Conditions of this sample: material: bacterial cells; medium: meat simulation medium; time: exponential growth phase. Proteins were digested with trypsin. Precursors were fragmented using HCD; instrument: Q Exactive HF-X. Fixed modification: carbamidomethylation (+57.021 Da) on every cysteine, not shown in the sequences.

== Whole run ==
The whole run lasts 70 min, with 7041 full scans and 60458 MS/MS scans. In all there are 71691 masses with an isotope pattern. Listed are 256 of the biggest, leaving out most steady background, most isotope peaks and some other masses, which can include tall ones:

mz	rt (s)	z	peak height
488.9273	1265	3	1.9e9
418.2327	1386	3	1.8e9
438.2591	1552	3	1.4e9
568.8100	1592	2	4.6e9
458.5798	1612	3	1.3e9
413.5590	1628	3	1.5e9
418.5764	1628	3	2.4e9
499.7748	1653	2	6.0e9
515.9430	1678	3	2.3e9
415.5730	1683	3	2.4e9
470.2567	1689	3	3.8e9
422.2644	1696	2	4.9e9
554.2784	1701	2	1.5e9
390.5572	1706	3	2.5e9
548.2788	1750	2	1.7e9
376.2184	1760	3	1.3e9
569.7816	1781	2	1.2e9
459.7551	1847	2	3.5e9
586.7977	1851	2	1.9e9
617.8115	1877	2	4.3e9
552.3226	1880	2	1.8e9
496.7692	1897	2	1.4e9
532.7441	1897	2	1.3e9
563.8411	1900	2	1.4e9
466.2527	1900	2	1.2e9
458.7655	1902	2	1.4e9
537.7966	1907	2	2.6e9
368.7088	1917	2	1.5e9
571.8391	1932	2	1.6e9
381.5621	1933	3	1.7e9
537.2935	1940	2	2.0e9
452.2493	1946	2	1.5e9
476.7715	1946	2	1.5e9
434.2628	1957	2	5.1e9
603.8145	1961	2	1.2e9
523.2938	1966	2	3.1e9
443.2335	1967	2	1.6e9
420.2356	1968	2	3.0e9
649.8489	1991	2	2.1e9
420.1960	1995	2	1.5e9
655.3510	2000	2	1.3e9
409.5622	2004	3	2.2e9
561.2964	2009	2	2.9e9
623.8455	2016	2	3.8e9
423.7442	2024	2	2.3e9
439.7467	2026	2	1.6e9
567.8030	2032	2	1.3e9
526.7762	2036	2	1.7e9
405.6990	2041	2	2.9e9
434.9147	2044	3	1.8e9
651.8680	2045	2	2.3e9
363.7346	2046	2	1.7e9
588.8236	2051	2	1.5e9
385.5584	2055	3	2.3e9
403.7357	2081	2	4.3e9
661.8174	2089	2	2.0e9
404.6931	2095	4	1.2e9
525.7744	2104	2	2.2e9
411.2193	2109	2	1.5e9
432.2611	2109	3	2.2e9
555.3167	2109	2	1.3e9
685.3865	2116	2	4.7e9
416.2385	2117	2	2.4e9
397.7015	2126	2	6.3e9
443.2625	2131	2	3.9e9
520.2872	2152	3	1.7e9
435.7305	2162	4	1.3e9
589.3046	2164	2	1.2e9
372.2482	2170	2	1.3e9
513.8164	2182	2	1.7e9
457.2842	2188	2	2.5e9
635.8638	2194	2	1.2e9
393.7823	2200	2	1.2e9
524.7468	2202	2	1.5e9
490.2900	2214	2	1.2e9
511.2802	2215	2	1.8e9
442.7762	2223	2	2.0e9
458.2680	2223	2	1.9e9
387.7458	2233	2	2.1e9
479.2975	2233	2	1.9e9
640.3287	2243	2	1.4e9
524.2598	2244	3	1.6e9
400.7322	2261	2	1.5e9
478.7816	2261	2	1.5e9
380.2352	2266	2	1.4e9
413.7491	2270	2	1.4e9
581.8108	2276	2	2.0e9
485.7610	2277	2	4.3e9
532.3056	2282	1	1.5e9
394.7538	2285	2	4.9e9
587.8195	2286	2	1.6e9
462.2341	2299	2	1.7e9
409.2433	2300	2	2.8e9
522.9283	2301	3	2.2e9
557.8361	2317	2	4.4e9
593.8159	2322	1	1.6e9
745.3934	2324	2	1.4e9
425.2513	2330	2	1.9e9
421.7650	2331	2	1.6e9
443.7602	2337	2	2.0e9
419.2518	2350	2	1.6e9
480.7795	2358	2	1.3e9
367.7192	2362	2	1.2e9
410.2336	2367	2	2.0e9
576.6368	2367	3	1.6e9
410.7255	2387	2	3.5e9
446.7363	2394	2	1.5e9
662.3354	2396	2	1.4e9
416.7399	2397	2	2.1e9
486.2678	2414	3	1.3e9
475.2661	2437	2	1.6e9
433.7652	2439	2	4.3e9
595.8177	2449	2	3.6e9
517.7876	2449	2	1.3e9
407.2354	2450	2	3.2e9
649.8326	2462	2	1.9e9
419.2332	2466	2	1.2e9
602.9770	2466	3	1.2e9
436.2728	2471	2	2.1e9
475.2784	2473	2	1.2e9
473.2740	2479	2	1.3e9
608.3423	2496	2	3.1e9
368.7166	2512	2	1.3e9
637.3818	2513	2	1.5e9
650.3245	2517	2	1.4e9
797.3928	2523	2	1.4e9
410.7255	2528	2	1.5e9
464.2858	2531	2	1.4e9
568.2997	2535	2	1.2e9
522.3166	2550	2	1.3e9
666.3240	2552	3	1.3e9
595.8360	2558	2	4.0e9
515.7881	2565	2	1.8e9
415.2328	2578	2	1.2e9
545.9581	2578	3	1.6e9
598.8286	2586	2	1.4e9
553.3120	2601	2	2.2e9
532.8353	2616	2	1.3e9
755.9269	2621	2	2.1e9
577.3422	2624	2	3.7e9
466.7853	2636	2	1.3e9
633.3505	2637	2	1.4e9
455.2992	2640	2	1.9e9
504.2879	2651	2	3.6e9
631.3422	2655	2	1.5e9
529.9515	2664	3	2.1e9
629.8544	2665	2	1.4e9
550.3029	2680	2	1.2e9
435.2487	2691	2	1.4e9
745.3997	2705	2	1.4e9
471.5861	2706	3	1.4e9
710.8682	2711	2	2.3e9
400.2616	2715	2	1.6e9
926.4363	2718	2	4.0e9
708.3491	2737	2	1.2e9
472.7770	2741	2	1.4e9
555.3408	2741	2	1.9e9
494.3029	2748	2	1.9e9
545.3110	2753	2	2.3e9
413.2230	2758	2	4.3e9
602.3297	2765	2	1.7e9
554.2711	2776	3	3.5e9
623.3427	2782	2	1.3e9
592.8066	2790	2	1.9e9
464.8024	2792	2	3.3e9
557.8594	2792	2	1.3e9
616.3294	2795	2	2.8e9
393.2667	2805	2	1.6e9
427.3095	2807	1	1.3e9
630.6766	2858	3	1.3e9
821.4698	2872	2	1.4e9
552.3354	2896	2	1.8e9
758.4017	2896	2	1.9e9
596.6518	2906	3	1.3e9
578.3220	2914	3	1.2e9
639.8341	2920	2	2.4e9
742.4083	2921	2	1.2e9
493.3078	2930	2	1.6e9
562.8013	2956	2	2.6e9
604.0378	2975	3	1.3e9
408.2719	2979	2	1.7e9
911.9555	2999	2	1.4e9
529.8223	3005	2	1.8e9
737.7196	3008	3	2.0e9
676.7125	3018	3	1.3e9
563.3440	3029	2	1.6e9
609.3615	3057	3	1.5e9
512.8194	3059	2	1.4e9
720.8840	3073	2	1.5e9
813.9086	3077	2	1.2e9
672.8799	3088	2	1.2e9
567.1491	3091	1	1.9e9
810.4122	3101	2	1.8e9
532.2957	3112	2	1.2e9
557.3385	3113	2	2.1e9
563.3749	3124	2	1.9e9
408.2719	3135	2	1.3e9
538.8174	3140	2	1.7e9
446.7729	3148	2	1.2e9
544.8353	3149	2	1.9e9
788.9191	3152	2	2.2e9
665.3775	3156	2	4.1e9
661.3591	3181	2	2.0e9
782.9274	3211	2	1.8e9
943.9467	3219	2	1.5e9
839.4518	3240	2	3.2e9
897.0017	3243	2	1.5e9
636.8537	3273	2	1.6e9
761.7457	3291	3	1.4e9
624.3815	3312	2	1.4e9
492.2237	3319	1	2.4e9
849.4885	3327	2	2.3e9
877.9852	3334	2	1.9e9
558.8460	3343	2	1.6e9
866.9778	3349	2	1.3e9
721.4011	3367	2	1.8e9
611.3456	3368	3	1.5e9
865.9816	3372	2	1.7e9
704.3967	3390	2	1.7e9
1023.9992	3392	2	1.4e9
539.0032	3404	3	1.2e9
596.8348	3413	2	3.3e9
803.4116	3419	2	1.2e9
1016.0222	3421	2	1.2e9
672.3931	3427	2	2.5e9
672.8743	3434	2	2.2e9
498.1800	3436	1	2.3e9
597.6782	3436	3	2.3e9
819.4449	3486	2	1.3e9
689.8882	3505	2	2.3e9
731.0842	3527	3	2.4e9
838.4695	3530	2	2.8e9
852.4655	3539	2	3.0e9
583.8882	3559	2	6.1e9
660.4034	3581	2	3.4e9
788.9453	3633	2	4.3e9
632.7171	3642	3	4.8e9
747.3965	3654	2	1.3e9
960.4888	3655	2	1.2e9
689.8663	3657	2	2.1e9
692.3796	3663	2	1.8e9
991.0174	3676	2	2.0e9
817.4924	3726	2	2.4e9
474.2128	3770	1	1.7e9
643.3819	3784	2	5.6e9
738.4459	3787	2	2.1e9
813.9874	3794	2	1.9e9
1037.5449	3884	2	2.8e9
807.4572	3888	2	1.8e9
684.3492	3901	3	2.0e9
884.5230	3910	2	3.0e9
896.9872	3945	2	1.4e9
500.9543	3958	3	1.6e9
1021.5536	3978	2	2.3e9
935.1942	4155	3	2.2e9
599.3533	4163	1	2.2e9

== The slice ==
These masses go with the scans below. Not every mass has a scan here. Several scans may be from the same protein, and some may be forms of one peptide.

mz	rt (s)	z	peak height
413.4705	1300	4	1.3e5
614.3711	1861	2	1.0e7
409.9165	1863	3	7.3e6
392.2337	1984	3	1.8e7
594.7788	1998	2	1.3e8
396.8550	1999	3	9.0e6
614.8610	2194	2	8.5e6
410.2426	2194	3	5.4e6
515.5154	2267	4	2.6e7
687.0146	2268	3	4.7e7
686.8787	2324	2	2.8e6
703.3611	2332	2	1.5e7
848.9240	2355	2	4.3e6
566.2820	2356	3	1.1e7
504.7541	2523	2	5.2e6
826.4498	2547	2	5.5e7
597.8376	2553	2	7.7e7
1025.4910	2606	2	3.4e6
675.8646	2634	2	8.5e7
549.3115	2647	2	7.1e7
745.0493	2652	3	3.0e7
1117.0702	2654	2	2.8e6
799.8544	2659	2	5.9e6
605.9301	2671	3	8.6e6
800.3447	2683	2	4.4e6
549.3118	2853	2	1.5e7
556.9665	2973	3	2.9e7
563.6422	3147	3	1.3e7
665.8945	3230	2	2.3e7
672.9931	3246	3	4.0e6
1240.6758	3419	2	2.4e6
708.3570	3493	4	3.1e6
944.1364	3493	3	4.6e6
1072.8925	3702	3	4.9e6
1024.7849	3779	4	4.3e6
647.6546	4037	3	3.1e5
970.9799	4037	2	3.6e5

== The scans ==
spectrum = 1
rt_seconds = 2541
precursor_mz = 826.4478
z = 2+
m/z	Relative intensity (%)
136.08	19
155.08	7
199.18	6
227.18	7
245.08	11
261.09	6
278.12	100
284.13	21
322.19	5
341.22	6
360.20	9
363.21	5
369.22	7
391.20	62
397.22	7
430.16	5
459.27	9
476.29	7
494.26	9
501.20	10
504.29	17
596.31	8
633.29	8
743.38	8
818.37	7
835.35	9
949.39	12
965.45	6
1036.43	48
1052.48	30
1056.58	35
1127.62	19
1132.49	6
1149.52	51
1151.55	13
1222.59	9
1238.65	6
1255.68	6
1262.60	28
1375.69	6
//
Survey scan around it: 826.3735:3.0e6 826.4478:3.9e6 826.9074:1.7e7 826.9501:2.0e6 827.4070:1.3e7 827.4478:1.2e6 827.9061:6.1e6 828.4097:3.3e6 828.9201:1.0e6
Assignment: GPELQAPIQNSEQLK - good
What each peak is:
- 1056.58: y9
- 1127.62: y10 +A
- 1255.68: y11 +Q
- 155.08: b2 +GP
- 284.13: b3 +E
- 397.22: b4 +L
- 596.31: b6 +QA
- 1238.65: y11-NH3
- 369.22: a4
Further peaks fit a co-eluting peptide: YNIILSNSDNNEEK/2 at m/z 826.91, with b2 278.12, b3 391.20, b4 504.29, y5 633.29, y7 835.35, y8 949.39, y9 1036.43, y10 1149.52, y11 1262.60, y12 1375.69

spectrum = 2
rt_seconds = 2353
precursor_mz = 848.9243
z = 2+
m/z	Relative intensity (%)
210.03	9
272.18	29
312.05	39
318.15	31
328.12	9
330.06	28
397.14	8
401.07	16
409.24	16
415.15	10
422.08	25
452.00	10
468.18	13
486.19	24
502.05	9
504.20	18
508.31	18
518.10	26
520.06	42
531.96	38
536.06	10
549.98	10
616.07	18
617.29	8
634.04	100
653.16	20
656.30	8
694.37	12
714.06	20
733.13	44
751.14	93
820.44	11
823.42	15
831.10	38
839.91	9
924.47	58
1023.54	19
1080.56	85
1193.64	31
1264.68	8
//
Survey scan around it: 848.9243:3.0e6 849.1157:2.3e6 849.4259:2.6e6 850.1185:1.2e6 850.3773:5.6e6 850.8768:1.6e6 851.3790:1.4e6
Assignment: EDTSALGVTEADVHPR - firm
What each peak is:
- 272.18: y2 +PR
- 409.24: y3 +H
- 508.31: y4 +V
- 694.37: y6 +AD
- 823.42: y7 +E
- 924.47: y8 +T
- 1023.54: y9 +V
- 1080.56: y10 +G
- 1193.64: y11 +L
- 1264.68: y12 +A
- 504.20: b5
- 617.29: b6 +L
- 328.12: b3-H2O
- 415.15: b4-H2O
- 486.19: b5-H2O
- 656.30: b7-H2O
- 839.91: p-H2O^2

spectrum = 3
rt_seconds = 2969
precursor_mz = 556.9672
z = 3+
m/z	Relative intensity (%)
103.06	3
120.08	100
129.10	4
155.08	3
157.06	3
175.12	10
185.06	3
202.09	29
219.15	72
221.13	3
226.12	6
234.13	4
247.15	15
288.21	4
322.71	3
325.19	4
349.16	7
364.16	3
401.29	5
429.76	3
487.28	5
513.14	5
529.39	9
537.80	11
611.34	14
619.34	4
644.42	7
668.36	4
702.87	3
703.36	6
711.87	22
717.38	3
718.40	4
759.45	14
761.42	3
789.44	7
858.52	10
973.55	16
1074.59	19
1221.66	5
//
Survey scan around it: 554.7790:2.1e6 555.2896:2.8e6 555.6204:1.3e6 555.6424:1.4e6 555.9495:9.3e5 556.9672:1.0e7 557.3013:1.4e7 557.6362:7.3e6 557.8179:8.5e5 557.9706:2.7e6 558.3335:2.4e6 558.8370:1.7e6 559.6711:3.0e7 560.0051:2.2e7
Assignment: FVSNFTDVDDKLIR - firm
What each peak is:
- 175.12: y1 +R
- 288.21: y2 +I
- 401.29: y3 +L
- 529.39: y4 +K
- 644.42: y5 +D
- 322.71: y5^2
- 759.45: y6 +D
- 858.52: y7 +V
- 429.76: y7^2
- 973.55: y8 +D
- 487.28: y8^2
- 1074.59: y9 +T
- 537.80: y9^2
- 1221.66: y10 +F
- 611.34: y10^2
- 668.36: y11^2 +N
- 711.87: y12^2 +S
- 247.15: b2 +FV
- 702.87: y12-H2O^2
- 703.36: y12-NH3^2
- 219.15: a2
- 202.09: SN internal
- 349.16: SNF internal
- 364.16: FTD internal
- 120.08: Imm-F

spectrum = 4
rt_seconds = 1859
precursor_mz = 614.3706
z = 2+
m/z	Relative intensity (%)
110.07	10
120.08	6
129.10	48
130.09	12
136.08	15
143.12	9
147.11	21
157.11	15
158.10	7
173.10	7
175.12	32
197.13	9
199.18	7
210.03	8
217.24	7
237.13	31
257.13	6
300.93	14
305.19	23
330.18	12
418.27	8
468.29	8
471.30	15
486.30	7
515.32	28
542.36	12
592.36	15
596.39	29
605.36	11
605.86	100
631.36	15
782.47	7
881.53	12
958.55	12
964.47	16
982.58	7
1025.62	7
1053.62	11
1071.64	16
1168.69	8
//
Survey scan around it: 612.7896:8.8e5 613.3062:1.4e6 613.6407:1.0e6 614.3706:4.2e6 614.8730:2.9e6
Assignment: RIVVEQGVTAR - firm
What each peak is:
- 175.12: y1 +R
- 631.36: y6
- 958.55: y9 +VVE
- 1071.64: y10 +I
- 782.47: b7
- 881.53: b8 +V
- 982.58: b9 +T
- 1053.62: b10 +A
- 157.11: y1-H2O
- 158.10: y1-NH3
- 330.18: y3-NH3
- 1025.62: a10
- 605.36: p-H2O^2
- 605.86: p-NH3^2

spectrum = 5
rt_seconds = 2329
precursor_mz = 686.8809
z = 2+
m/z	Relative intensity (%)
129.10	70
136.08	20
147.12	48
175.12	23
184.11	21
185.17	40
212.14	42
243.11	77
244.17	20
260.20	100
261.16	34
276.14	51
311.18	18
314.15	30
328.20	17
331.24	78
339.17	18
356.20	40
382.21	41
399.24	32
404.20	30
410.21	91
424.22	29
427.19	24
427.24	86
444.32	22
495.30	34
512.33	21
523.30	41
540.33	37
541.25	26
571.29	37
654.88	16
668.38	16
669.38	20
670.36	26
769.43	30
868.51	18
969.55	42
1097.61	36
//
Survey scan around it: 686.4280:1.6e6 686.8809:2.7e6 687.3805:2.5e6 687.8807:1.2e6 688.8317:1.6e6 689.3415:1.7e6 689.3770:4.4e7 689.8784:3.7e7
Assignment: M(ox)KQTVVVFYGGK - firm
What each peak is:
- 147.12: y1 +K
- 261.16: y3 +GG
- 571.29: y5 +FY
- 670.36: y6 +V
- 769.43: y7 +V
- 868.51: y8 +V
- 969.55: y9 +T
- 1097.61: y10 +Q
- 276.14: b2 +M(ox)K
- 404.20: b3 +Q
- 129.10: y1-H2O
- 212.14: b2-CH4SO
- 654.88: p-CH4SO^2
- 410.21: VFY internal
- 136.08: Imm-Y

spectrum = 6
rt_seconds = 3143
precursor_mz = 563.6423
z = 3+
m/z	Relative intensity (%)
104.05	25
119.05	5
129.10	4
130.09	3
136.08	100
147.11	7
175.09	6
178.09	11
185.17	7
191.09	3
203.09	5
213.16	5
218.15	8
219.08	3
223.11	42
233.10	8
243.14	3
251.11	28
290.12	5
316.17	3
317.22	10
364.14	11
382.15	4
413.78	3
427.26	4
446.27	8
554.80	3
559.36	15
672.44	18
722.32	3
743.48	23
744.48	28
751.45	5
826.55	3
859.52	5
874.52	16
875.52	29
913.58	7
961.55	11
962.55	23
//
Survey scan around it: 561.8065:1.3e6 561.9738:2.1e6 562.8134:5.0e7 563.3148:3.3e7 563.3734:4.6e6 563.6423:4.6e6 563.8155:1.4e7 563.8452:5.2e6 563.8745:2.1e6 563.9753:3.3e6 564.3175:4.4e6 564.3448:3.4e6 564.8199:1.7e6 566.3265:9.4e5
Assignment: SAEHEVSVVSAFSVIK - tentative
What each peak is:
- 147.11: y1 +K
- 751.45: y7
- 130.09: y1-NH3
- 722.32: b7-H2O

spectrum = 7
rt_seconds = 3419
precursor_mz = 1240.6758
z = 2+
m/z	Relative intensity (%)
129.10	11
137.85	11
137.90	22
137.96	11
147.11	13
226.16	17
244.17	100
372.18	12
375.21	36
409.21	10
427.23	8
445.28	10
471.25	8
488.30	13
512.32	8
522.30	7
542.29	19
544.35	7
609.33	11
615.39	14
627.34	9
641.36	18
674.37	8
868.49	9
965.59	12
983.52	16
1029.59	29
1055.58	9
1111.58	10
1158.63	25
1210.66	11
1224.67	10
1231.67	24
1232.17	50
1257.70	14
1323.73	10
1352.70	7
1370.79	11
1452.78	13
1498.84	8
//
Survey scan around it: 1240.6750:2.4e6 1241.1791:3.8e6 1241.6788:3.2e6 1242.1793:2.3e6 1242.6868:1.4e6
Assignment: EIEVAVLGNERPEVSLAGEIMPK - good
What each peak is:
- 147.11: y1 +K
- 244.17: y2 +P
- 375.21: y3 +M
- 488.30: y4 +I
- 674.37: y6 +GE
- 372.18: b3 +EIE
- 471.25: b4 +V
- 542.29: b5 +A
- 641.36: b6 +V
- 1210.66: b11
- 129.10: y1-H2O
- 226.16: y2-H2O
- 1231.67: p-H2O^2
- 1232.17: p-NH3^2

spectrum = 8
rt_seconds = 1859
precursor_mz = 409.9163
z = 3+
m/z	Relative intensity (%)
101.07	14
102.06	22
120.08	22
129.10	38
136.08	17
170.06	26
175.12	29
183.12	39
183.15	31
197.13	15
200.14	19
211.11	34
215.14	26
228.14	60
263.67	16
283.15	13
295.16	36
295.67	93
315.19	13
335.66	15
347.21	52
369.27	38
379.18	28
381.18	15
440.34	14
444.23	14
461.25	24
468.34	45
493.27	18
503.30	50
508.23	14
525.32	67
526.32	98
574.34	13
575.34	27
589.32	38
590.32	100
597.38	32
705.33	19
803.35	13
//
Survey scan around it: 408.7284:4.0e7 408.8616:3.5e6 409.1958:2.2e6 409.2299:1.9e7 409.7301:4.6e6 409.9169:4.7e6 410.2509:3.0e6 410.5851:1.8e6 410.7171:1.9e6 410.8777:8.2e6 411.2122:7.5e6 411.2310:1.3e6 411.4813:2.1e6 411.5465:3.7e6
Assignment: RIVVEQGVTAR - firm
What each peak is:
- 175.12: y1 +R
- 347.21: y3 +TA
- 503.30: y5 +GV
- 369.27: b3 +RIV
- 468.34: b4 +V
- 597.38: b5 +E
- 440.34: a4
- 101.07: Imm-Q
- 102.06: Imm-E

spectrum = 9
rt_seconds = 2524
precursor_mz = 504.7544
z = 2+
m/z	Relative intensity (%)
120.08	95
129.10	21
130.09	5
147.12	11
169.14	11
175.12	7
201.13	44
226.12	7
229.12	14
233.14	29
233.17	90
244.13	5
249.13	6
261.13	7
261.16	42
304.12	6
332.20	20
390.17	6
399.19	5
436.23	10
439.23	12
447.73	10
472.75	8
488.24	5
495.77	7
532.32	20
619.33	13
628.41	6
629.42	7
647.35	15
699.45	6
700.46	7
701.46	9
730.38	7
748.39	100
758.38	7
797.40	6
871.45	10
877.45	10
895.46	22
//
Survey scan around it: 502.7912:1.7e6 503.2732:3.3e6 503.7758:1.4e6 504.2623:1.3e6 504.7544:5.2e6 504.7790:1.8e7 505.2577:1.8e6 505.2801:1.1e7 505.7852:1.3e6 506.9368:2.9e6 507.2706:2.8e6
Assignment: M(ox)IELAMER - good
What each peak is:
- 175.12: y1 +R
- 619.33: y5
- 261.13: b2 +M(ox)I
- 390.17: b3 +E
- 233.14: a2

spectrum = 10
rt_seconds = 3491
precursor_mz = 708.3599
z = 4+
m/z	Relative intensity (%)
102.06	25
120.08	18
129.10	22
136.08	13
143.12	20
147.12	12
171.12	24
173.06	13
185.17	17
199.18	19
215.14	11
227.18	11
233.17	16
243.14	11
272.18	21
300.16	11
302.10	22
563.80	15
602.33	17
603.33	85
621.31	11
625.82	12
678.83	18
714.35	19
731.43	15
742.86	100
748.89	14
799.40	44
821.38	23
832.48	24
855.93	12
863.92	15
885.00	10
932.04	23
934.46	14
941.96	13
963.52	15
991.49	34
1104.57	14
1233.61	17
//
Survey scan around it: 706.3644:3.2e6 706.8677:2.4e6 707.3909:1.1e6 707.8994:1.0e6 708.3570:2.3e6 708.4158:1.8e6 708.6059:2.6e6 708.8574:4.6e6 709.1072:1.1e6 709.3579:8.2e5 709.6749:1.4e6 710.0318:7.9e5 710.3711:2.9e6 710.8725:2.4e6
Assignment: DGEYDKIIGLELGADDYMTKPFSPR - firm
What each peak is:
- 272.18: y2 +PR
- 603.33: y5 +PFS
- 731.43: y6 +K
- 832.48: y7 +T
- 963.52: y8 +M
- 563.80: y9^2 +Y
- 621.31: y10^2 +D
- 678.83: y11^2 +D
- 714.35: y12^2 +A
- 742.86: y13^2 +G
- 799.40: y14^2 +L
- 863.92: y15^2 +E
- 173.06: b2 +DG
- 302.10: b3 +E
- 821.38: b7
- 934.46: b8 +I
- 991.49: b9 +G
- 1104.57: b10 +L
- 1233.61: b11 +E
- 143.12: IG-CO internal
- 171.12: IG internal
- 199.18: II-CO internal
- 215.14: LE-CO internal
- 227.18: II internal
- 243.14: LE internal
- 300.16: GLE internal
- 102.06: Imm-E
- 120.08: Imm-F
- 136.08: Imm-Y

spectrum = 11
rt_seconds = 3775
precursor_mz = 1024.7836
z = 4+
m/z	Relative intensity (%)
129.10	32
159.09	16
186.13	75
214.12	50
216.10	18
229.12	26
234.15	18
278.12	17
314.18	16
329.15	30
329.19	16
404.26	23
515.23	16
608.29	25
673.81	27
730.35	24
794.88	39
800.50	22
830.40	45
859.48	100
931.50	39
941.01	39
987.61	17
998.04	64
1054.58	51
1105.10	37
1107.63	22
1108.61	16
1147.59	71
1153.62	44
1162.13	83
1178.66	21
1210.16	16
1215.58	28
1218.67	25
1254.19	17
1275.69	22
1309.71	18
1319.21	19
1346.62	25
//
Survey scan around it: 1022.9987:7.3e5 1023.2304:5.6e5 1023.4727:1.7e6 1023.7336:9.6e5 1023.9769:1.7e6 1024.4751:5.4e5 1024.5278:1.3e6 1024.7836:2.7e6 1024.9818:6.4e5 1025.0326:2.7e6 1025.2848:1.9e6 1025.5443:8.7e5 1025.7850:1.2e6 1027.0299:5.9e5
Assignment: NVDWQDSKLEMIEAINTLNYPVFVKPANMGSSVGISK at M+1 - firm
What each peak is:
- 234.15: y2 +SK
- 404.26: y4 +GI
- 1147.59: y12
- 1275.69: y13 +K
- 859.48: y17^2
- 941.01: y18^2 +Y
- 998.04: y19^2 +N
- 1054.58: y20^2 +L
- 1105.10: y21^2 +T
- 1162.13: y22^2 +N
- 1218.67: y23^2 +I
- 1254.19: y24^2 +A
- 214.12: b2 +NV
- 329.15: b3 +D
- 515.23: b4 +W
- 1215.58: b10
- 608.29: b10^2
- 1346.62: b11 +M
- 673.81: b11^2
- 730.35: b12^2 +I
- 794.88: b13^2 +E
- 830.40: b14^2 +A
- 129.10: y1-H2O
- 1153.62: y22-NH3^2
- 1210.16: y23-NH3^2
- 1309.71: y25-H2O^2
- 186.13: a2
- 216.10: NT internal
- 278.12: NY internal
- 314.18: IEA internal
- 329.19: INT internal
- 159.09: Imm-W

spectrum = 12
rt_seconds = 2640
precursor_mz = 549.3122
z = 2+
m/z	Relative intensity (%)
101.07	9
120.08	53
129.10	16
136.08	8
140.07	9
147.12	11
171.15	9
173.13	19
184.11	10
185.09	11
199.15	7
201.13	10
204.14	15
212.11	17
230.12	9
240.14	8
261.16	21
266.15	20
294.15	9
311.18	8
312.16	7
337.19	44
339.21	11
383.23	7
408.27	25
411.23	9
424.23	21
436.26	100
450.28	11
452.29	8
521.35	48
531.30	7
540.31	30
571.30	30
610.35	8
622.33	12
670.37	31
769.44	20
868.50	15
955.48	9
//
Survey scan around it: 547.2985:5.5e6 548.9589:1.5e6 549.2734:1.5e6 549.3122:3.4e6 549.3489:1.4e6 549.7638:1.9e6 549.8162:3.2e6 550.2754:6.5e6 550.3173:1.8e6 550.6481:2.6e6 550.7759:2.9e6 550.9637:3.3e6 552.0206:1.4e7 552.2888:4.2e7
Relative to scan 5, the neutral mass is about 275.14 Da lighter. Shared peaks include that scan's y1, y3, y5, y6, y7 and y8.
Assignment: QTVVVFYGGK - firm
What each peak is:
- 147.12: y1 +K
- 204.14: y2 +G
- 261.16: y3 +G
- 424.23: y4 +Y
- 571.30: y5 +F
- 670.37: y6 +V
- 769.44: y7 +V
- 868.50: y8 +V
- 230.12: b2 +QT
- 129.10: y1-H2O
- 212.11: b2-H2O
- 311.18: b3-H2O
- 312.16: b3-NH3
- 411.23: b4-NH3
- 101.07: a1
- 540.31: p-H2O^2
- 171.15: VV-CO internal
- 173.13: TV-CO internal
- 199.15: VV internal
- 201.13: TV internal
- 120.08: Imm-F
- 136.08: Imm-Y

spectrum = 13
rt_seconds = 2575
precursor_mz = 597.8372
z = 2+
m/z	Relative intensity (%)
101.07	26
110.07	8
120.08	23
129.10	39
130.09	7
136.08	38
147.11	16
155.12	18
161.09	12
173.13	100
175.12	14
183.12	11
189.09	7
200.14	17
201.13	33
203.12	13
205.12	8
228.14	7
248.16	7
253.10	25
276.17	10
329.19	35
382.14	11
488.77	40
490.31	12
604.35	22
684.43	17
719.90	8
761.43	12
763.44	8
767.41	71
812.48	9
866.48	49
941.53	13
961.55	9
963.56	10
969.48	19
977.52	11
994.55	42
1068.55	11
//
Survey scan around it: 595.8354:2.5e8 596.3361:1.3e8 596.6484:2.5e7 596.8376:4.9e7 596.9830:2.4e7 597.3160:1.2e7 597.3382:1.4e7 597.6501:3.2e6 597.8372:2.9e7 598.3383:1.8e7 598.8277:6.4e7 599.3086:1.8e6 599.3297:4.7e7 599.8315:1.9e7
Assignment: SIQVYNTLTR - firm
What each peak is:
- 175.12: y1 +R
- 276.17: y2 +T
- 490.31: y4 +TL
- 604.35: y5 +N
- 767.41: y6 +Y
- 866.48: y7 +V
- 994.55: y8 +Q
- 201.13: b2 +SI
- 329.19: b3 +Q
- 977.52: y8-NH3
- 488.77: y8-H2O^2
- 183.12: b2-H2O
- 173.13: a2
- 200.14: QV-CO internal
- 228.14: QV internal
- 101.07: Imm-Q
- 136.08: Imm-Y

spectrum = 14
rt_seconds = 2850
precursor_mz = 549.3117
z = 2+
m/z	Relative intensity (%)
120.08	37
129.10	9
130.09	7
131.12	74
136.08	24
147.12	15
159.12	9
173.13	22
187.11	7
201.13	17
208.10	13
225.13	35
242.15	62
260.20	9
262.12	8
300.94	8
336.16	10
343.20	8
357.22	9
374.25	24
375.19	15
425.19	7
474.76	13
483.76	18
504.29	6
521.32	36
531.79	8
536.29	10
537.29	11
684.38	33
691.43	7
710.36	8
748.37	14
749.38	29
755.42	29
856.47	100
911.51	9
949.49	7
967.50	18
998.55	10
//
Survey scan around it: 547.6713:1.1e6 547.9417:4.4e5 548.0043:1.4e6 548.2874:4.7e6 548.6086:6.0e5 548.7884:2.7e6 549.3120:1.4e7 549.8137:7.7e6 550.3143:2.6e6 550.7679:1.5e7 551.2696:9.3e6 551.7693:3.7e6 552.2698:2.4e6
Assignment: LQTAYFNLK - firm
What each peak is:
- 147.12: y1 +K
- 260.20: y2 +L
- 374.25: y3 +N
- 521.32: y4 +F
- 684.38: y5 +Y
- 755.42: y6 +A
- 856.47: y7 +T
- 242.15: b2 +LQ
- 343.20: b3 +T
- 129.10: y1-H2O
- 130.09: y1-NH3
- 357.22: y3-NH3
- 504.29: y4-NH3
- 967.50: y8-NH3
- 483.76: y8-H2O^2
- 225.13: b2-NH3
- 262.12: FN internal
- 336.16: TAY internal
- 425.19: YFN internal
- 120.08: Imm-F
- 136.08: Imm-Y

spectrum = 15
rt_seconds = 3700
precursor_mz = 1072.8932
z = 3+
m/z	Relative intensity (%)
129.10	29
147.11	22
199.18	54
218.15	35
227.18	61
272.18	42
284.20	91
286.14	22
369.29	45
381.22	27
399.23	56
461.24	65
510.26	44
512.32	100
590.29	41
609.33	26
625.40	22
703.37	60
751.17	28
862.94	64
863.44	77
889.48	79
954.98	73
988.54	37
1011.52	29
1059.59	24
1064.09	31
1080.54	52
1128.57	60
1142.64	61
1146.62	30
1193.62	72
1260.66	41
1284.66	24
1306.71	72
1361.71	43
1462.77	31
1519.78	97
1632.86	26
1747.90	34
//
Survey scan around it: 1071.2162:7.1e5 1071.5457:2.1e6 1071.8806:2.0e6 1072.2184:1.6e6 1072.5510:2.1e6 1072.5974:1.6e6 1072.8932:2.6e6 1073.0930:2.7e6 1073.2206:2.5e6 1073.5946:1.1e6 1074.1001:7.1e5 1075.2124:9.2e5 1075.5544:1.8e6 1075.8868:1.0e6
Assignment: AKYADTSTELIIPSPLDDGVYDQIVEYAK at M+2 - good
What each peak is:
- 147.11: y1 +K
- 218.15: y2 +A
- 381.22: y3 +Y
- 510.26: y4 +E
- 609.33: y5 +V
- 1128.57: y9
- 1284.66: y11 +GV
- 862.94: y15^2
- 954.98: y17^2 +PS
- 1011.52: y18^2 +I
- 1080.54: b10
- 1193.62: b11 +I
- 1306.71: b12 +I
- 129.10: y1-H2O
- 863.44: y15^2 isotope

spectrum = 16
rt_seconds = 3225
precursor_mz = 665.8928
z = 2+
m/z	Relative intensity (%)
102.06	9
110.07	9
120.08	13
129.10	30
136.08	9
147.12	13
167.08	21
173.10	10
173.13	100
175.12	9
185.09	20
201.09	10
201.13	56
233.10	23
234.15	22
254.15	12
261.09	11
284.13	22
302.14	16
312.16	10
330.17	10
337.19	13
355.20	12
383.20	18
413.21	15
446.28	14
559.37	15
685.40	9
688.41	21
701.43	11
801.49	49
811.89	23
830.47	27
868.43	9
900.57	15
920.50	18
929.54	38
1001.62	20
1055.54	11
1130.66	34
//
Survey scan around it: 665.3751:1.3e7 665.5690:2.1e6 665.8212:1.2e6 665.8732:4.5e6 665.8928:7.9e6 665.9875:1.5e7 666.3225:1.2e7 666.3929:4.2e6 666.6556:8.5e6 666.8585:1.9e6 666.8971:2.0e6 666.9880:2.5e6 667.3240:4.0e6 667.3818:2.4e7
Assignment: TVETVIEIGTLR - firm
What each peak is:
- 175.12: y1 +R
- 446.28: y4 +GTL
- 559.37: y5 +I
- 688.41: y6 +E
- 801.49: y7 +I
- 900.57: y8 +V
- 1001.62: y9 +T
- 1130.66: y10 +E
- 201.13: b2 +TV
- 330.17: b3 +E
- 312.16: b3-H2O
- 413.21: b4-H2O
- 173.13: a2
- 102.06: Imm-E
Further peaks fit a co-eluting peptide: EATVVELNDLVK/2 at m/z 665.37, with y1 147.12, b3 302.14, y6 701.43, y7 830.47, y8 929.54

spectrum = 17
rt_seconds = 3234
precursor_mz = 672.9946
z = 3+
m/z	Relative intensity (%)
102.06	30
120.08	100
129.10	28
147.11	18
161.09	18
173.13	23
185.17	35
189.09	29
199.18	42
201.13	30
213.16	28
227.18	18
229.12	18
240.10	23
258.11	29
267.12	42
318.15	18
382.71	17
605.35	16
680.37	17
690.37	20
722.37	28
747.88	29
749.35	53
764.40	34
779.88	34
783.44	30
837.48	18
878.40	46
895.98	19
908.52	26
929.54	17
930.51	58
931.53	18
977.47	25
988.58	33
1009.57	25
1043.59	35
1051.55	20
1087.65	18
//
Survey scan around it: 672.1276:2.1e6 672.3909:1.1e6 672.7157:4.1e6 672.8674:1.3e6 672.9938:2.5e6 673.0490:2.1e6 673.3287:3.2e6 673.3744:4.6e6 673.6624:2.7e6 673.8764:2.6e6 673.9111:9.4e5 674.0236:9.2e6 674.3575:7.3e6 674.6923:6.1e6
Assignment: ESELDAAM(ox)TEAFLFDRR - tentative
What each peak is:
- 722.37: y12^2
- 779.88: y13^2 +D
- 102.06: a1
- 189.09: a2
- 120.08: Imm-F

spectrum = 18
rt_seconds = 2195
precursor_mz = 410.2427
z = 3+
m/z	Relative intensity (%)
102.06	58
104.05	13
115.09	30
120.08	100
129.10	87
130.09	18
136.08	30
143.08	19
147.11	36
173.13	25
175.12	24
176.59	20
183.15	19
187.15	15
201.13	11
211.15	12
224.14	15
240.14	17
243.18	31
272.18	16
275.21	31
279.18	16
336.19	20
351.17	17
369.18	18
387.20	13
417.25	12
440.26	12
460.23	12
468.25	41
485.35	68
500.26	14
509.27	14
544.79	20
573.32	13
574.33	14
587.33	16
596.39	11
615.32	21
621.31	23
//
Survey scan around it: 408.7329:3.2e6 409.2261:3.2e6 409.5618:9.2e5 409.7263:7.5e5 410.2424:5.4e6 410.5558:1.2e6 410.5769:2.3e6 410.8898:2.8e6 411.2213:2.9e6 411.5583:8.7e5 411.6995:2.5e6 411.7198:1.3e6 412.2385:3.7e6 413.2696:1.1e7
Assignment: (pyro)-QKEVFEPIKK - firm
What each peak is:
- 147.11: y1 +K
- 275.21: y2 +K
- 485.35: y4 +PI
- 243.18: y4^2
- 240.14: b2 +(pyro)-QK
- 369.18: b3 +E
- 468.25: b4 +V
- 615.32: b5 +F
- 129.10: y1-H2O
- 130.09: y1-NH3
- 596.39: y5-H2O
- 351.17: b3-H2O
- 440.26: a4
- 587.33: a5
- 102.06: Imm-E
- 120.08: Imm-F

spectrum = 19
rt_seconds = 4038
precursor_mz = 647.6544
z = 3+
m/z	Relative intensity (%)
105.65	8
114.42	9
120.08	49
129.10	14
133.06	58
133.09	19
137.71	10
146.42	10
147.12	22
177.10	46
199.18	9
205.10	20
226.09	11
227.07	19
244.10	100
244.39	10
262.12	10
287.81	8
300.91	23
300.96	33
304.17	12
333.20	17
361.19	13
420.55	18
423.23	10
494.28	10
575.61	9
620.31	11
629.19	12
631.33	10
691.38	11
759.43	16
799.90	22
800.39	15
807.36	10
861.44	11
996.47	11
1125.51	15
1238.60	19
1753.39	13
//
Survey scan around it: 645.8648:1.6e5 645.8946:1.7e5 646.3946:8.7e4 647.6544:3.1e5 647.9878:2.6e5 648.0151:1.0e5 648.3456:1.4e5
Assignment: DQVGFGVLEAFM(ox)HAFEK - firm
What each peak is:
- 147.12: y1 +K
- 423.23: y3 +FE
- 494.28: y4 +A
- 631.33: y5 +H
- 996.47: y8 +AFM(ox)
- 1125.51: y9 +E
- 1238.60: y10 +L
- 799.90: y14^2
- 244.10: b2 +DQ
- 129.10: y1-H2O
- 861.44: y7-CH4SO
- 226.09: b2-H2O
- 227.07: b2-NH3
- 262.12: GFG internal
- 304.17: VGF internal
- 361.19: VGFG internal
- 120.08: Imm-F

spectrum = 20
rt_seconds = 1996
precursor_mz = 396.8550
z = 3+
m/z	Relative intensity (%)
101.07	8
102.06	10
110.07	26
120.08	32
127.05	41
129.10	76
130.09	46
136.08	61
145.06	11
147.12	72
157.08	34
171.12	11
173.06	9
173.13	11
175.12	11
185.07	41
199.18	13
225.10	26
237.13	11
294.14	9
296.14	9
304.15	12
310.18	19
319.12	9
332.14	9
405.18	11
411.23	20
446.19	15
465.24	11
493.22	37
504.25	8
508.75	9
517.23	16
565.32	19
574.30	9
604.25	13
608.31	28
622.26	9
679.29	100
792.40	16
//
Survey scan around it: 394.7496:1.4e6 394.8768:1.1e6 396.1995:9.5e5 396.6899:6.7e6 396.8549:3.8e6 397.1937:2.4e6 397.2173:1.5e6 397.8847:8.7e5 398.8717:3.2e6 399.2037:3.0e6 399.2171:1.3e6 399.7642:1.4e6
Assignment: GDSHAFYTYK - firm
What each peak is:
- 147.12: y1 +K
- 310.18: y2 +Y
- 411.23: y3 +T
- 574.30: y4 +Y
- 792.40: y6 +AF
- 465.24: y7^2 +H
- 508.75: y8^2 +S
- 173.06: b2 +GD
- 129.10: y1-H2O
- 130.09: y1-NH3
- 145.06: a2
- 296.14: SHA internal
- 110.07: Imm-H
- 120.08: Imm-F
- 136.08: Imm-Y

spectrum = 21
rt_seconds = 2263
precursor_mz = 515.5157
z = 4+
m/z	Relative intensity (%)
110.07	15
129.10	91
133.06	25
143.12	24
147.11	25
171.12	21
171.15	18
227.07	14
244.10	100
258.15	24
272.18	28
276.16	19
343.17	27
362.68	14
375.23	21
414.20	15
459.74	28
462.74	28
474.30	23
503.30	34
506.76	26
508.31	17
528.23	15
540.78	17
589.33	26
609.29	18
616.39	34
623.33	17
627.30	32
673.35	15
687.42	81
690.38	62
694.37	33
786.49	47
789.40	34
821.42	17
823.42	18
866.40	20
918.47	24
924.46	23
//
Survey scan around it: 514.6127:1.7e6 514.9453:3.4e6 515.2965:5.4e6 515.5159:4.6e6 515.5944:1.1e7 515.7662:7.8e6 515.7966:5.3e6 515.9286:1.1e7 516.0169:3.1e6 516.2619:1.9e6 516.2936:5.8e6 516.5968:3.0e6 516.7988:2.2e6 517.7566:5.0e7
Against scan 2, the neutral mass is about 362.20 Da heavier. Shared peaks include that scan's y2, y4, y6, y7 and y8. Shifted by that mass: that scan's b5 to 866.40 (b8 here).
Assignment: AYKEDTSALGVTEADVHPR - good
What each peak is:
- 272.18: y2 +PR
- 508.31: y4 +VH
- 623.33: y5 +D
- 694.37: y6 +A
- 823.42: y7 +E
- 924.46: y8 +T
- 462.74: y8^2
- 540.78: y10^2 +GV
- 866.40: b8
- 110.07: Imm-H
Further peaks fit a co-eluting peptide: DQVAITAGVR/2 at m/z 515.30, with b2 244.10, b3 343.17, b4 414.20, y5 503.30, y6 616.39, y7 687.42, y8 786.49

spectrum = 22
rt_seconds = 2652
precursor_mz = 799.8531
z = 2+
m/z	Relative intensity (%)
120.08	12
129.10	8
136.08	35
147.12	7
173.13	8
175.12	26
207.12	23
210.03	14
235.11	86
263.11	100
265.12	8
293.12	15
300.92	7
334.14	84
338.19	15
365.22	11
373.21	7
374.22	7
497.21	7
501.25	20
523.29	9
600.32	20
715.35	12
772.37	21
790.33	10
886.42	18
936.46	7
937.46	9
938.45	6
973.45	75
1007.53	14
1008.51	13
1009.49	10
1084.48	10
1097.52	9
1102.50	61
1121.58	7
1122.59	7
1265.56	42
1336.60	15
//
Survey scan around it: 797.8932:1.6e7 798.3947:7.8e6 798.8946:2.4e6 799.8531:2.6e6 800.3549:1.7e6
Assignment: DFAYESNGDVYYR - firm
What each peak is:
- 175.12: y1 +R
- 338.19: y2 +Y
- 501.25: y3 +Y
- 600.32: y4 +V
- 715.35: y5 +D
- 772.37: y6 +G
- 886.42: y7 +N
- 973.45: y8 +S
- 1102.50: y9 +E
- 1265.56: y10 +Y
- 1336.60: y11 +A
- 263.11: b2 +DF
- 334.14: b3 +A
- 497.21: b4 +Y
- 1084.48: y9-H2O
- 235.11: a2
- 265.12: YE-CO internal
- 293.12: YE internal
- 120.08: Imm-F
- 136.08: Imm-Y

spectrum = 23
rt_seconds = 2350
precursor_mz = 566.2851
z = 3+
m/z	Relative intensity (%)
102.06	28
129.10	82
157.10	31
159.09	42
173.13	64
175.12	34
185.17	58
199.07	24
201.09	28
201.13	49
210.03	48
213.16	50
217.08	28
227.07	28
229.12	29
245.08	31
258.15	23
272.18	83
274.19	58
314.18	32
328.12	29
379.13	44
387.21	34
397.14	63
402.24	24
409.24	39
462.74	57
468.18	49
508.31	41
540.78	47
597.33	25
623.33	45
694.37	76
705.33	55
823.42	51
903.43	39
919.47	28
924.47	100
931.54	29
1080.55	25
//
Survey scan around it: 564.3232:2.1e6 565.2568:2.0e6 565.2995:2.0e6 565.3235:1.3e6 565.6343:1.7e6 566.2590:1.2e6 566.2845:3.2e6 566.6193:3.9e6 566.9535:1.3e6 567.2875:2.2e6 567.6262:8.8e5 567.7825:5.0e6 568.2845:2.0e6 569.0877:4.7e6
Same neutral mass as scan 2, in a different charge state and at about the same time. Recurring here: scan 2's y2, y3, y4, y6, y7, y8 and y10.
Assignment: EDTSALGVTEADVHPR - firm
What each peak is:
- 175.12: y1 +R
- 272.18: y2 +P
- 409.24: y3 +H
- 508.31: y4 +V
- 623.33: y5 +D
- 694.37: y6 +A
- 823.42: y7 +E
- 924.47: y8 +T
- 462.74: y8^2
- 1080.55: y10 +GV
- 540.78: y10^2
- 597.33: y11^2 +L
- 245.08: b2 +ED
- 227.07: b2-H2O
- 328.12: b3-H2O
- 102.06: a1
- 217.08: a2
- 129.10: GV-CO internal
- 157.10: GV internal
- 173.13: VT-CO internal
- 201.09: EA internal
- 201.13: VT internal
- 258.15: GVT internal

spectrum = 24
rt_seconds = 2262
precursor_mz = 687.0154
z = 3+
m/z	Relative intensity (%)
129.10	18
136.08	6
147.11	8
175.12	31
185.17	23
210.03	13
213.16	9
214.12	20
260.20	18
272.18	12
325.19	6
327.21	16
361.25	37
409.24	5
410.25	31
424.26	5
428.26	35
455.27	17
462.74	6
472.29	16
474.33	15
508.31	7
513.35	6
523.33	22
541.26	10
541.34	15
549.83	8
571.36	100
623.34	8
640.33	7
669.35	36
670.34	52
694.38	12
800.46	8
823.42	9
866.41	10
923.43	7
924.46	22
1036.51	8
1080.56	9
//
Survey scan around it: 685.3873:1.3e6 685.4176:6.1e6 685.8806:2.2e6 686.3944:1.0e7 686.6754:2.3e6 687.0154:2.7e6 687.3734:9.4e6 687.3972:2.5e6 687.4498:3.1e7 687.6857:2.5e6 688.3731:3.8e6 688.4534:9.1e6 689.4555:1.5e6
The same neutral mass as scan 21, at another charge and at about the same time. Shared peaks include scan 21's b8, y2, y4, y5, y6, y7, y8 and y8^2.
Assignment: AYKEDTSALGVTEADVHPR - firm
What each peak is:
- 175.12: y1 +R
- 272.18: y2 +P
- 409.24: y3 +H
- 508.31: y4 +V
- 623.34: y5 +D
- 694.38: y6 +A
- 823.42: y7 +E
- 924.46: y8 +T
- 462.74: y8^2
- 1080.56: y10 +GV
- 866.41: b8
- 1036.51: b10 +LG
- 136.08: Imm-Y

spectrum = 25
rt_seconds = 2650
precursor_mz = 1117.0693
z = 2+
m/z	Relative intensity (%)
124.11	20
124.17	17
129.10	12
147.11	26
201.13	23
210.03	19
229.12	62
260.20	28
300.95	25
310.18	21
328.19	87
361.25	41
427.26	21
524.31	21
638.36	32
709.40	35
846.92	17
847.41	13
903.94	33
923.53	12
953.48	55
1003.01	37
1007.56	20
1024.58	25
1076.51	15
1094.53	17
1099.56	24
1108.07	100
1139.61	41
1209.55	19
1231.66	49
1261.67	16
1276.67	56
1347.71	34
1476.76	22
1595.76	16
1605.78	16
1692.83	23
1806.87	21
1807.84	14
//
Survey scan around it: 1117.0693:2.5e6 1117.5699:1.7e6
Assignment: EVVVNSEEAHDTTLANYTIK - firm
What each peak is:
- 147.11: y1 +K
- 260.20: y2 +I
- 361.25: y3 +T
- 524.31: y4 +Y
- 638.36: y5 +N
- 709.40: y6 +A
- 923.53: y8 +TL
- 1024.58: y9 +T
- 1139.61: y10 +D
- 1276.67: y11 +H
- 1347.71: y12 +A
- 1476.76: y13 +E
- 1605.78: y14 +E
- 1692.83: y15 +S
- 846.92: y15^2
- 1806.87: y16 +N
- 903.94: y16^2
- 953.48: y17^2 +V
- 1003.01: y18^2 +V
- 229.12: b2 +EV
- 328.19: b3 +V
- 427.26: b4 +V
- 1094.53: b10
- 1209.55: b11 +D
- 1595.76: b15
- 129.10: y1-H2O
- 1007.56: y9-NH3
- 310.18: b3-H2O
- 1076.51: b10-H2O
- 201.13: a2
- 1108.07: p-H2O^2

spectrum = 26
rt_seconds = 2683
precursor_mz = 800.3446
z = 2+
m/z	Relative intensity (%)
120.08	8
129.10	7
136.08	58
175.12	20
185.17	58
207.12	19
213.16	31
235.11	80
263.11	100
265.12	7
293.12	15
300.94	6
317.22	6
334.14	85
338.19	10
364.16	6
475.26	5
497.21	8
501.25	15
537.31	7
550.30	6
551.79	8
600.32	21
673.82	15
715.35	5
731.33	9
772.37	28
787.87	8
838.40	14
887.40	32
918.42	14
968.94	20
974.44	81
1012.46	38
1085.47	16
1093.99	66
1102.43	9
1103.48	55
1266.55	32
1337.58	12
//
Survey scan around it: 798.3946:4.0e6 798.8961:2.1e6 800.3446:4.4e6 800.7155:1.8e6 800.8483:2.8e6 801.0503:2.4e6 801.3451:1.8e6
Against scan 22, the neutral mass is about 0.98 Da heavier. Shared peaks include scan 22's b3, b4, y1, y2, y3, y4, y5 and y6. Moved by the same mass: that scan's y7 to 887.40, y8 to 974.44, y9 to 1103.48, y10 to 1266.55, y11 to 1337.58.
Assignment: DFAYESN(deam)GDVYYR - firm
What each peak is:
- 175.12: y1 +R
- 338.19: y2 +Y
- 501.25: y3 +Y
- 600.32: y4 +V
- 715.35: y5 +D
- 772.37: y6 +G
- 887.40: y7 +N(deam)
- 974.44: y8 +S
- 1103.48: y9 +E
- 1266.55: y10 +Y
- 1337.58: y11 +A
- 263.11: b2 +DF
- 334.14: b3 +A
- 497.21: b4 +Y
- 1085.47: y9-H2O
- 235.11: a2
- 265.12: YE-CO internal
- 293.12: YE internal
- 364.16: AYE internal
- 120.08: Imm-F
- 136.08: Imm-Y

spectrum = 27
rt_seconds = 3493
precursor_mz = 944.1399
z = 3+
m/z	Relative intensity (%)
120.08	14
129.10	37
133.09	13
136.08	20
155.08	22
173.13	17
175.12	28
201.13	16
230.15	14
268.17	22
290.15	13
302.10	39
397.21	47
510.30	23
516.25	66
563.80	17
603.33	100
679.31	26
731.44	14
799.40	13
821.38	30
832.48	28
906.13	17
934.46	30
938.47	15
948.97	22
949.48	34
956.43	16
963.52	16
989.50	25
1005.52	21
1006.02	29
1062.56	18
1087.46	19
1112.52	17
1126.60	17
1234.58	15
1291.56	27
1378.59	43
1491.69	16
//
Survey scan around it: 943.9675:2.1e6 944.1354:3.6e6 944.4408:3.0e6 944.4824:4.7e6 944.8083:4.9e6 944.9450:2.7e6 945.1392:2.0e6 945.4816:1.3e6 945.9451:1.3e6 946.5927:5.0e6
Same neutral mass as scan 10, in a different charge state and at about the same time. Shared peaks include scan 10's b7, b8, y5, y6, y7, y8, y9^2 and y14^2.
Assignment: DGEYDKIIGLELGADDYMTKPFSPR - good
What each peak is:
- 175.12: y1 +R
- 603.33: y5
- 731.44: y6 +K
- 832.48: y7 +T
- 963.52: y8 +M
- 563.80: y9^2 +Y
- 799.40: y14^2
- 948.97: y17^2 +GLE
- 1005.52: y18^2 +I
- 302.10: b3 +DGE
- 821.38: b7
- 934.46: b8 +I
- 120.08: Imm-F
- 136.08: Imm-Y
- 949.48: y17^2 isotope
- 1006.02: y18^2 isotope

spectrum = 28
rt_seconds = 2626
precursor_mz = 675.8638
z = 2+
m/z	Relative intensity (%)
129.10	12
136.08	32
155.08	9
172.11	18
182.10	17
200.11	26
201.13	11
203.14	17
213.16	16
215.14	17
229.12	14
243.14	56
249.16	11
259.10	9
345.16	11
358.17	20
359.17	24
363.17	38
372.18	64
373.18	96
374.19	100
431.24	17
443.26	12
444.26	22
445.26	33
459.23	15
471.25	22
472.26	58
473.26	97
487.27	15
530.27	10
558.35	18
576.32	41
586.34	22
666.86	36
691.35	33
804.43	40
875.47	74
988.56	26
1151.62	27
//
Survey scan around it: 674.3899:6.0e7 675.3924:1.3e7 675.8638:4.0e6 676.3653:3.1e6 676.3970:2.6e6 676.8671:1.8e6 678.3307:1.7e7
Assignment: QAYIALDGTGVSR - firm
What each peak is:
- 576.32: y6
- 691.35: y7 +D
- 804.43: y8 +L
- 875.47: y9 +A
- 988.56: y10 +I
- 1151.62: y11 +Y
- 200.11: b2 +QA
- 363.17: b3 +Y
- 182.10: b2-H2O
- 345.16: b3-H2O
- 459.23: b4-NH3
- 530.27: b5-NH3
- 172.11: a2
- 666.86: p-H2O^2
- 136.08: Imm-Y

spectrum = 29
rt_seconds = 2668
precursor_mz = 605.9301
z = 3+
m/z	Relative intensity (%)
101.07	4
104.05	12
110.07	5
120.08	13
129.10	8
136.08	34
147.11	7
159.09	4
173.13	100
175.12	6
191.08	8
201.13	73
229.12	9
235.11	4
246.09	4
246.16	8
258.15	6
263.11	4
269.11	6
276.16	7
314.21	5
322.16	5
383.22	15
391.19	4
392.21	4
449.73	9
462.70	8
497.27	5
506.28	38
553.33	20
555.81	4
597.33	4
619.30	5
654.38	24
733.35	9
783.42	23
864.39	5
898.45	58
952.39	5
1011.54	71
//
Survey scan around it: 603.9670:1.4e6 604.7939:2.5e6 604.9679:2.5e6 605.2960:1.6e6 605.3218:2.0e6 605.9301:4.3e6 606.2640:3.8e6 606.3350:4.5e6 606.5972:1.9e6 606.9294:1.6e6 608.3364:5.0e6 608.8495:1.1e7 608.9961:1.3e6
Assignment: YWMHNGYMNIDDEK - good
What each peak is:
- 147.11: y1 +K
- 276.16: y2 +E
- 391.19: y3 +D
- 619.30: y5 +ID
- 733.35: y6 +N
- 864.39: y7 +M
- 952.39: b7
- 129.10: y1-H2O
- 258.15: y2-H2O
- 322.16: a2
- 104.05: Imm-M
- 110.07: Imm-H
- 136.08: Imm-Y
- 159.09: Imm-W

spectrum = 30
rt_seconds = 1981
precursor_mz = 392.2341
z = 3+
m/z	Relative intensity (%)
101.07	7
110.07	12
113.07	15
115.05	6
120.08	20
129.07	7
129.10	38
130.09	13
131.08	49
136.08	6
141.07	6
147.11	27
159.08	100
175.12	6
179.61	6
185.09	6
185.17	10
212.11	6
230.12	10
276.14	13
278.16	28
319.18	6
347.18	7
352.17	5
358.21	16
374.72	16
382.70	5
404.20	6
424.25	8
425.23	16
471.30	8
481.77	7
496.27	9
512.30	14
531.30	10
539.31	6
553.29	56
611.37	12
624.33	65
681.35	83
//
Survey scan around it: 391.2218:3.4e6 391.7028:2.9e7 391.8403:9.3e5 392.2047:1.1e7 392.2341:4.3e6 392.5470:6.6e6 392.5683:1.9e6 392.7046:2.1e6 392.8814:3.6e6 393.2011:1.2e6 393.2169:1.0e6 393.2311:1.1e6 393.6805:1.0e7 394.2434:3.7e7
Assignment: IVDVHVSHLR - good
What each peak is:
- 175.12: y1 +R
- 512.30: y4 +SHL
- 611.37: y5 +V
- 374.72: y6^2 +H
- 424.25: y7^2 +V
- 481.77: y8^2 +D
- 531.30: y9^2 +V
- 185.17: a2
- 110.07: Imm-H
Further peaks fit a co-eluting peptide: TGAGAFMK/2 at m/z 391.70, with y1 147.11, b2 159.08, b3 230.12, y2 278.16, y3 425.23, y4 496.27, y5 553.29, y6 624.33, y7 681.35

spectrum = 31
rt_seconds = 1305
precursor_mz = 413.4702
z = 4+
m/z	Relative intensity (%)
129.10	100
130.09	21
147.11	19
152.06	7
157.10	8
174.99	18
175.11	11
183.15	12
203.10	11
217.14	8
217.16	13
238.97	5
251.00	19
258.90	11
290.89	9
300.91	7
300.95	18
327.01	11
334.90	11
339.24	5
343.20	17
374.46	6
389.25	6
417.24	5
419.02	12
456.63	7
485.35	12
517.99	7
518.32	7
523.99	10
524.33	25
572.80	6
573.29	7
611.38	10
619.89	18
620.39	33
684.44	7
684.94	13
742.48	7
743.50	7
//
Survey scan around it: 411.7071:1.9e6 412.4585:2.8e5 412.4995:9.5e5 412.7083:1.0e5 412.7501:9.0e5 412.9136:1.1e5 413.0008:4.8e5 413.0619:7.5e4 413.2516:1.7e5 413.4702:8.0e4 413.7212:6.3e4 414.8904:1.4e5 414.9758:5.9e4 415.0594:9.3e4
Assignment: no peptide assigned

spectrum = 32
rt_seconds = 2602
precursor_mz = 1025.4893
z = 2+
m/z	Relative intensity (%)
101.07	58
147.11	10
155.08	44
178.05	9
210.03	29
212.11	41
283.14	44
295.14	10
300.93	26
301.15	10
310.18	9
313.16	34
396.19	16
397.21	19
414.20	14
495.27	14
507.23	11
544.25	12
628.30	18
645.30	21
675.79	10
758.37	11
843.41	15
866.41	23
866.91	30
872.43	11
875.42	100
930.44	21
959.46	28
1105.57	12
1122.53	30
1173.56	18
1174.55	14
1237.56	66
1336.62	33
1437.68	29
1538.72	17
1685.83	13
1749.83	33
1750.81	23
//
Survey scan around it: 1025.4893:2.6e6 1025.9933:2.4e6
Assignment: ATQPNTTVDYSNLTM(ox)SYK - firm
What each peak is:
- 147.11: y1 +K
- 310.18: y2 +Y
- 397.21: y3 +S
- 544.25: y4 +M(ox)
- 645.30: y5 +T
- 758.37: y6 +L
- 872.43: y7 +N
- 959.46: y8 +S
- 1122.53: y9 +Y
- 1237.56: y10 +D
- 1336.62: y11 +V
- 1437.68: y12 +T
- 1538.72: y13 +T
- 1749.83: y15 +PN
- 875.42: y15^2
- 301.15: b3 +ATQ
- 1173.56: y10-CH4SO
- 1685.83: y15-CH4SO
- 866.41: y15-H2O^2
- 866.91: y15-NH3^2
- 930.44: y16-H2O^2
- 155.08: b2-H2O
- 283.14: b3-H2O
- 212.11: PN internal
- 295.14: PNT-H2O internal
- 313.16: PNT internal
- 414.20: PNTT internal
- 628.30: PNTTVD internal
- 101.07: Imm-Q

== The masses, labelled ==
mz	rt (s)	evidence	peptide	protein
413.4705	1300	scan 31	unknown	-
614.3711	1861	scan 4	RIVVEQGVTAR	ddl
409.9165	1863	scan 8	RIVVEQGVTAR	ddl
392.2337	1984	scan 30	IVDVHVSHLR	phoP
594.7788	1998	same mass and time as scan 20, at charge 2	GDSHAFYTYK	ddl
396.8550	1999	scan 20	GDSHAFYTYK	ddl
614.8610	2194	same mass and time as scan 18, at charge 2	(pyro)-QKEVFEPIKK	cysS
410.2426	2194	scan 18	(pyro)-QKEVFEPIKK	cysS
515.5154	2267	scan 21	AYKEDTSALGVTEADVHPR	cysS
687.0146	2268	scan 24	AYKEDTSALGVTEADVHPR	cysS
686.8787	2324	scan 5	M(ox)KQTVVVFYGGK	ddl
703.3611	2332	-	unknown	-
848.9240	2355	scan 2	EDTSALGVTEADVHPR	cysS
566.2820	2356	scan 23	EDTSALGVTEADVHPR	cysS
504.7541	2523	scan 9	M(ox)IELAMER	ddl
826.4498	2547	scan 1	GPELQAPIQNSEQLK	ddl
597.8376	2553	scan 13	SIQVYNTLTR	cysS
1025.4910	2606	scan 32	ATQPNTTVDYSNLTM(ox)SYK	Lipoprotein (A0A2X0S6Q6)
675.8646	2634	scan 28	QAYIALDGTGVSR	ddl
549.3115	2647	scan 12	QTVVVFYGGK	ddl
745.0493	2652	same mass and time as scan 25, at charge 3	EVVVNSEEAHDTTLANYTIK	Lipoprotein (A0A2X0S6Q6)
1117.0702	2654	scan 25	EVVVNSEEAHDTTLANYTIK	Lipoprotein (A0A2X0S6Q6)
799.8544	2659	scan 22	DFAYESNGDVYYR	cysS
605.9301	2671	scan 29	YWMHNGYMNIDDEK	cysS
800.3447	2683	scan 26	DFAYESN(deam)GDVYYR	cysS
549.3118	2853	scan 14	LQTAYFNLK	cysS
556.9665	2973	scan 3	FVSNFTDVDDKLIR	cysS
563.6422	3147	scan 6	SAEHEVSVVSAFSVIK (uncertain)	ddl, if the peptide is right
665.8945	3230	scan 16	TVETVIEIGTLR	phoP
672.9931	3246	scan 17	ESELDAAM(ox)TEAFLFDRR (uncertain)	ddl, if the peptide is right
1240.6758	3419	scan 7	EIEVAVLGNERPEVSLAGEIMPK	ddl
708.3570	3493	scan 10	DGEYDKIIGLELGADDYMTKPFSPR	phoP
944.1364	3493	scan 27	DGEYDKIIGLELGADDYMTKPFSPR	phoP
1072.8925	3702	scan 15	AKYADTSTELIIPSPLDDGVYDQIVEYAK at M+2	ddl
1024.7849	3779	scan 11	NVDWQDSKLEMIEAINTLNYPVFVKPANMGSSVGISK at M+1	ddl
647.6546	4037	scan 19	DQVGFGVLEAFM(ox)HAFEK	cysS
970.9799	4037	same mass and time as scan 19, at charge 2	DQVGFGVLEAFM(ox)HAFEK	cysS

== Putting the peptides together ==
- Scans 1, 4, 5, 7, 8, 9, 11, 12, 15, 20 and 28: 10 peptides of D-alanine--D-alanine ligase (ddl, A0A1D2KKK7). These scans cover residues 1-12, 51-65, 163-199, 219-304 and 350-357 of its 369 residues. Scans 6 and 17 may belong here too.
- Scans 2, 3, 13, 14, 18, 19, 21, 22, 23, 24, 26 and 29: 9 peptides of Cysteine--tRNA ligase (cysS, A0A1D2LV38). These scans cover residues 2-21, 64-77, 96-114, 133-145, 253-266, 319-327 and 386-402 of its 472 residues.
- Scans 10, 16, 27 and 30: 3 peptides of DNA-binding response regulator (phoP, A0A1D2KWI1). These scans cover residues 83-107, 132-143 and 199-208 of its 235 residues.
- Scans 25 and 32: 2 peptides of Lipoprotein (BTBSAS_130060, A0A2X0S6Q6). These scans cover residues 137-154 and 173-192 of its 215 residues.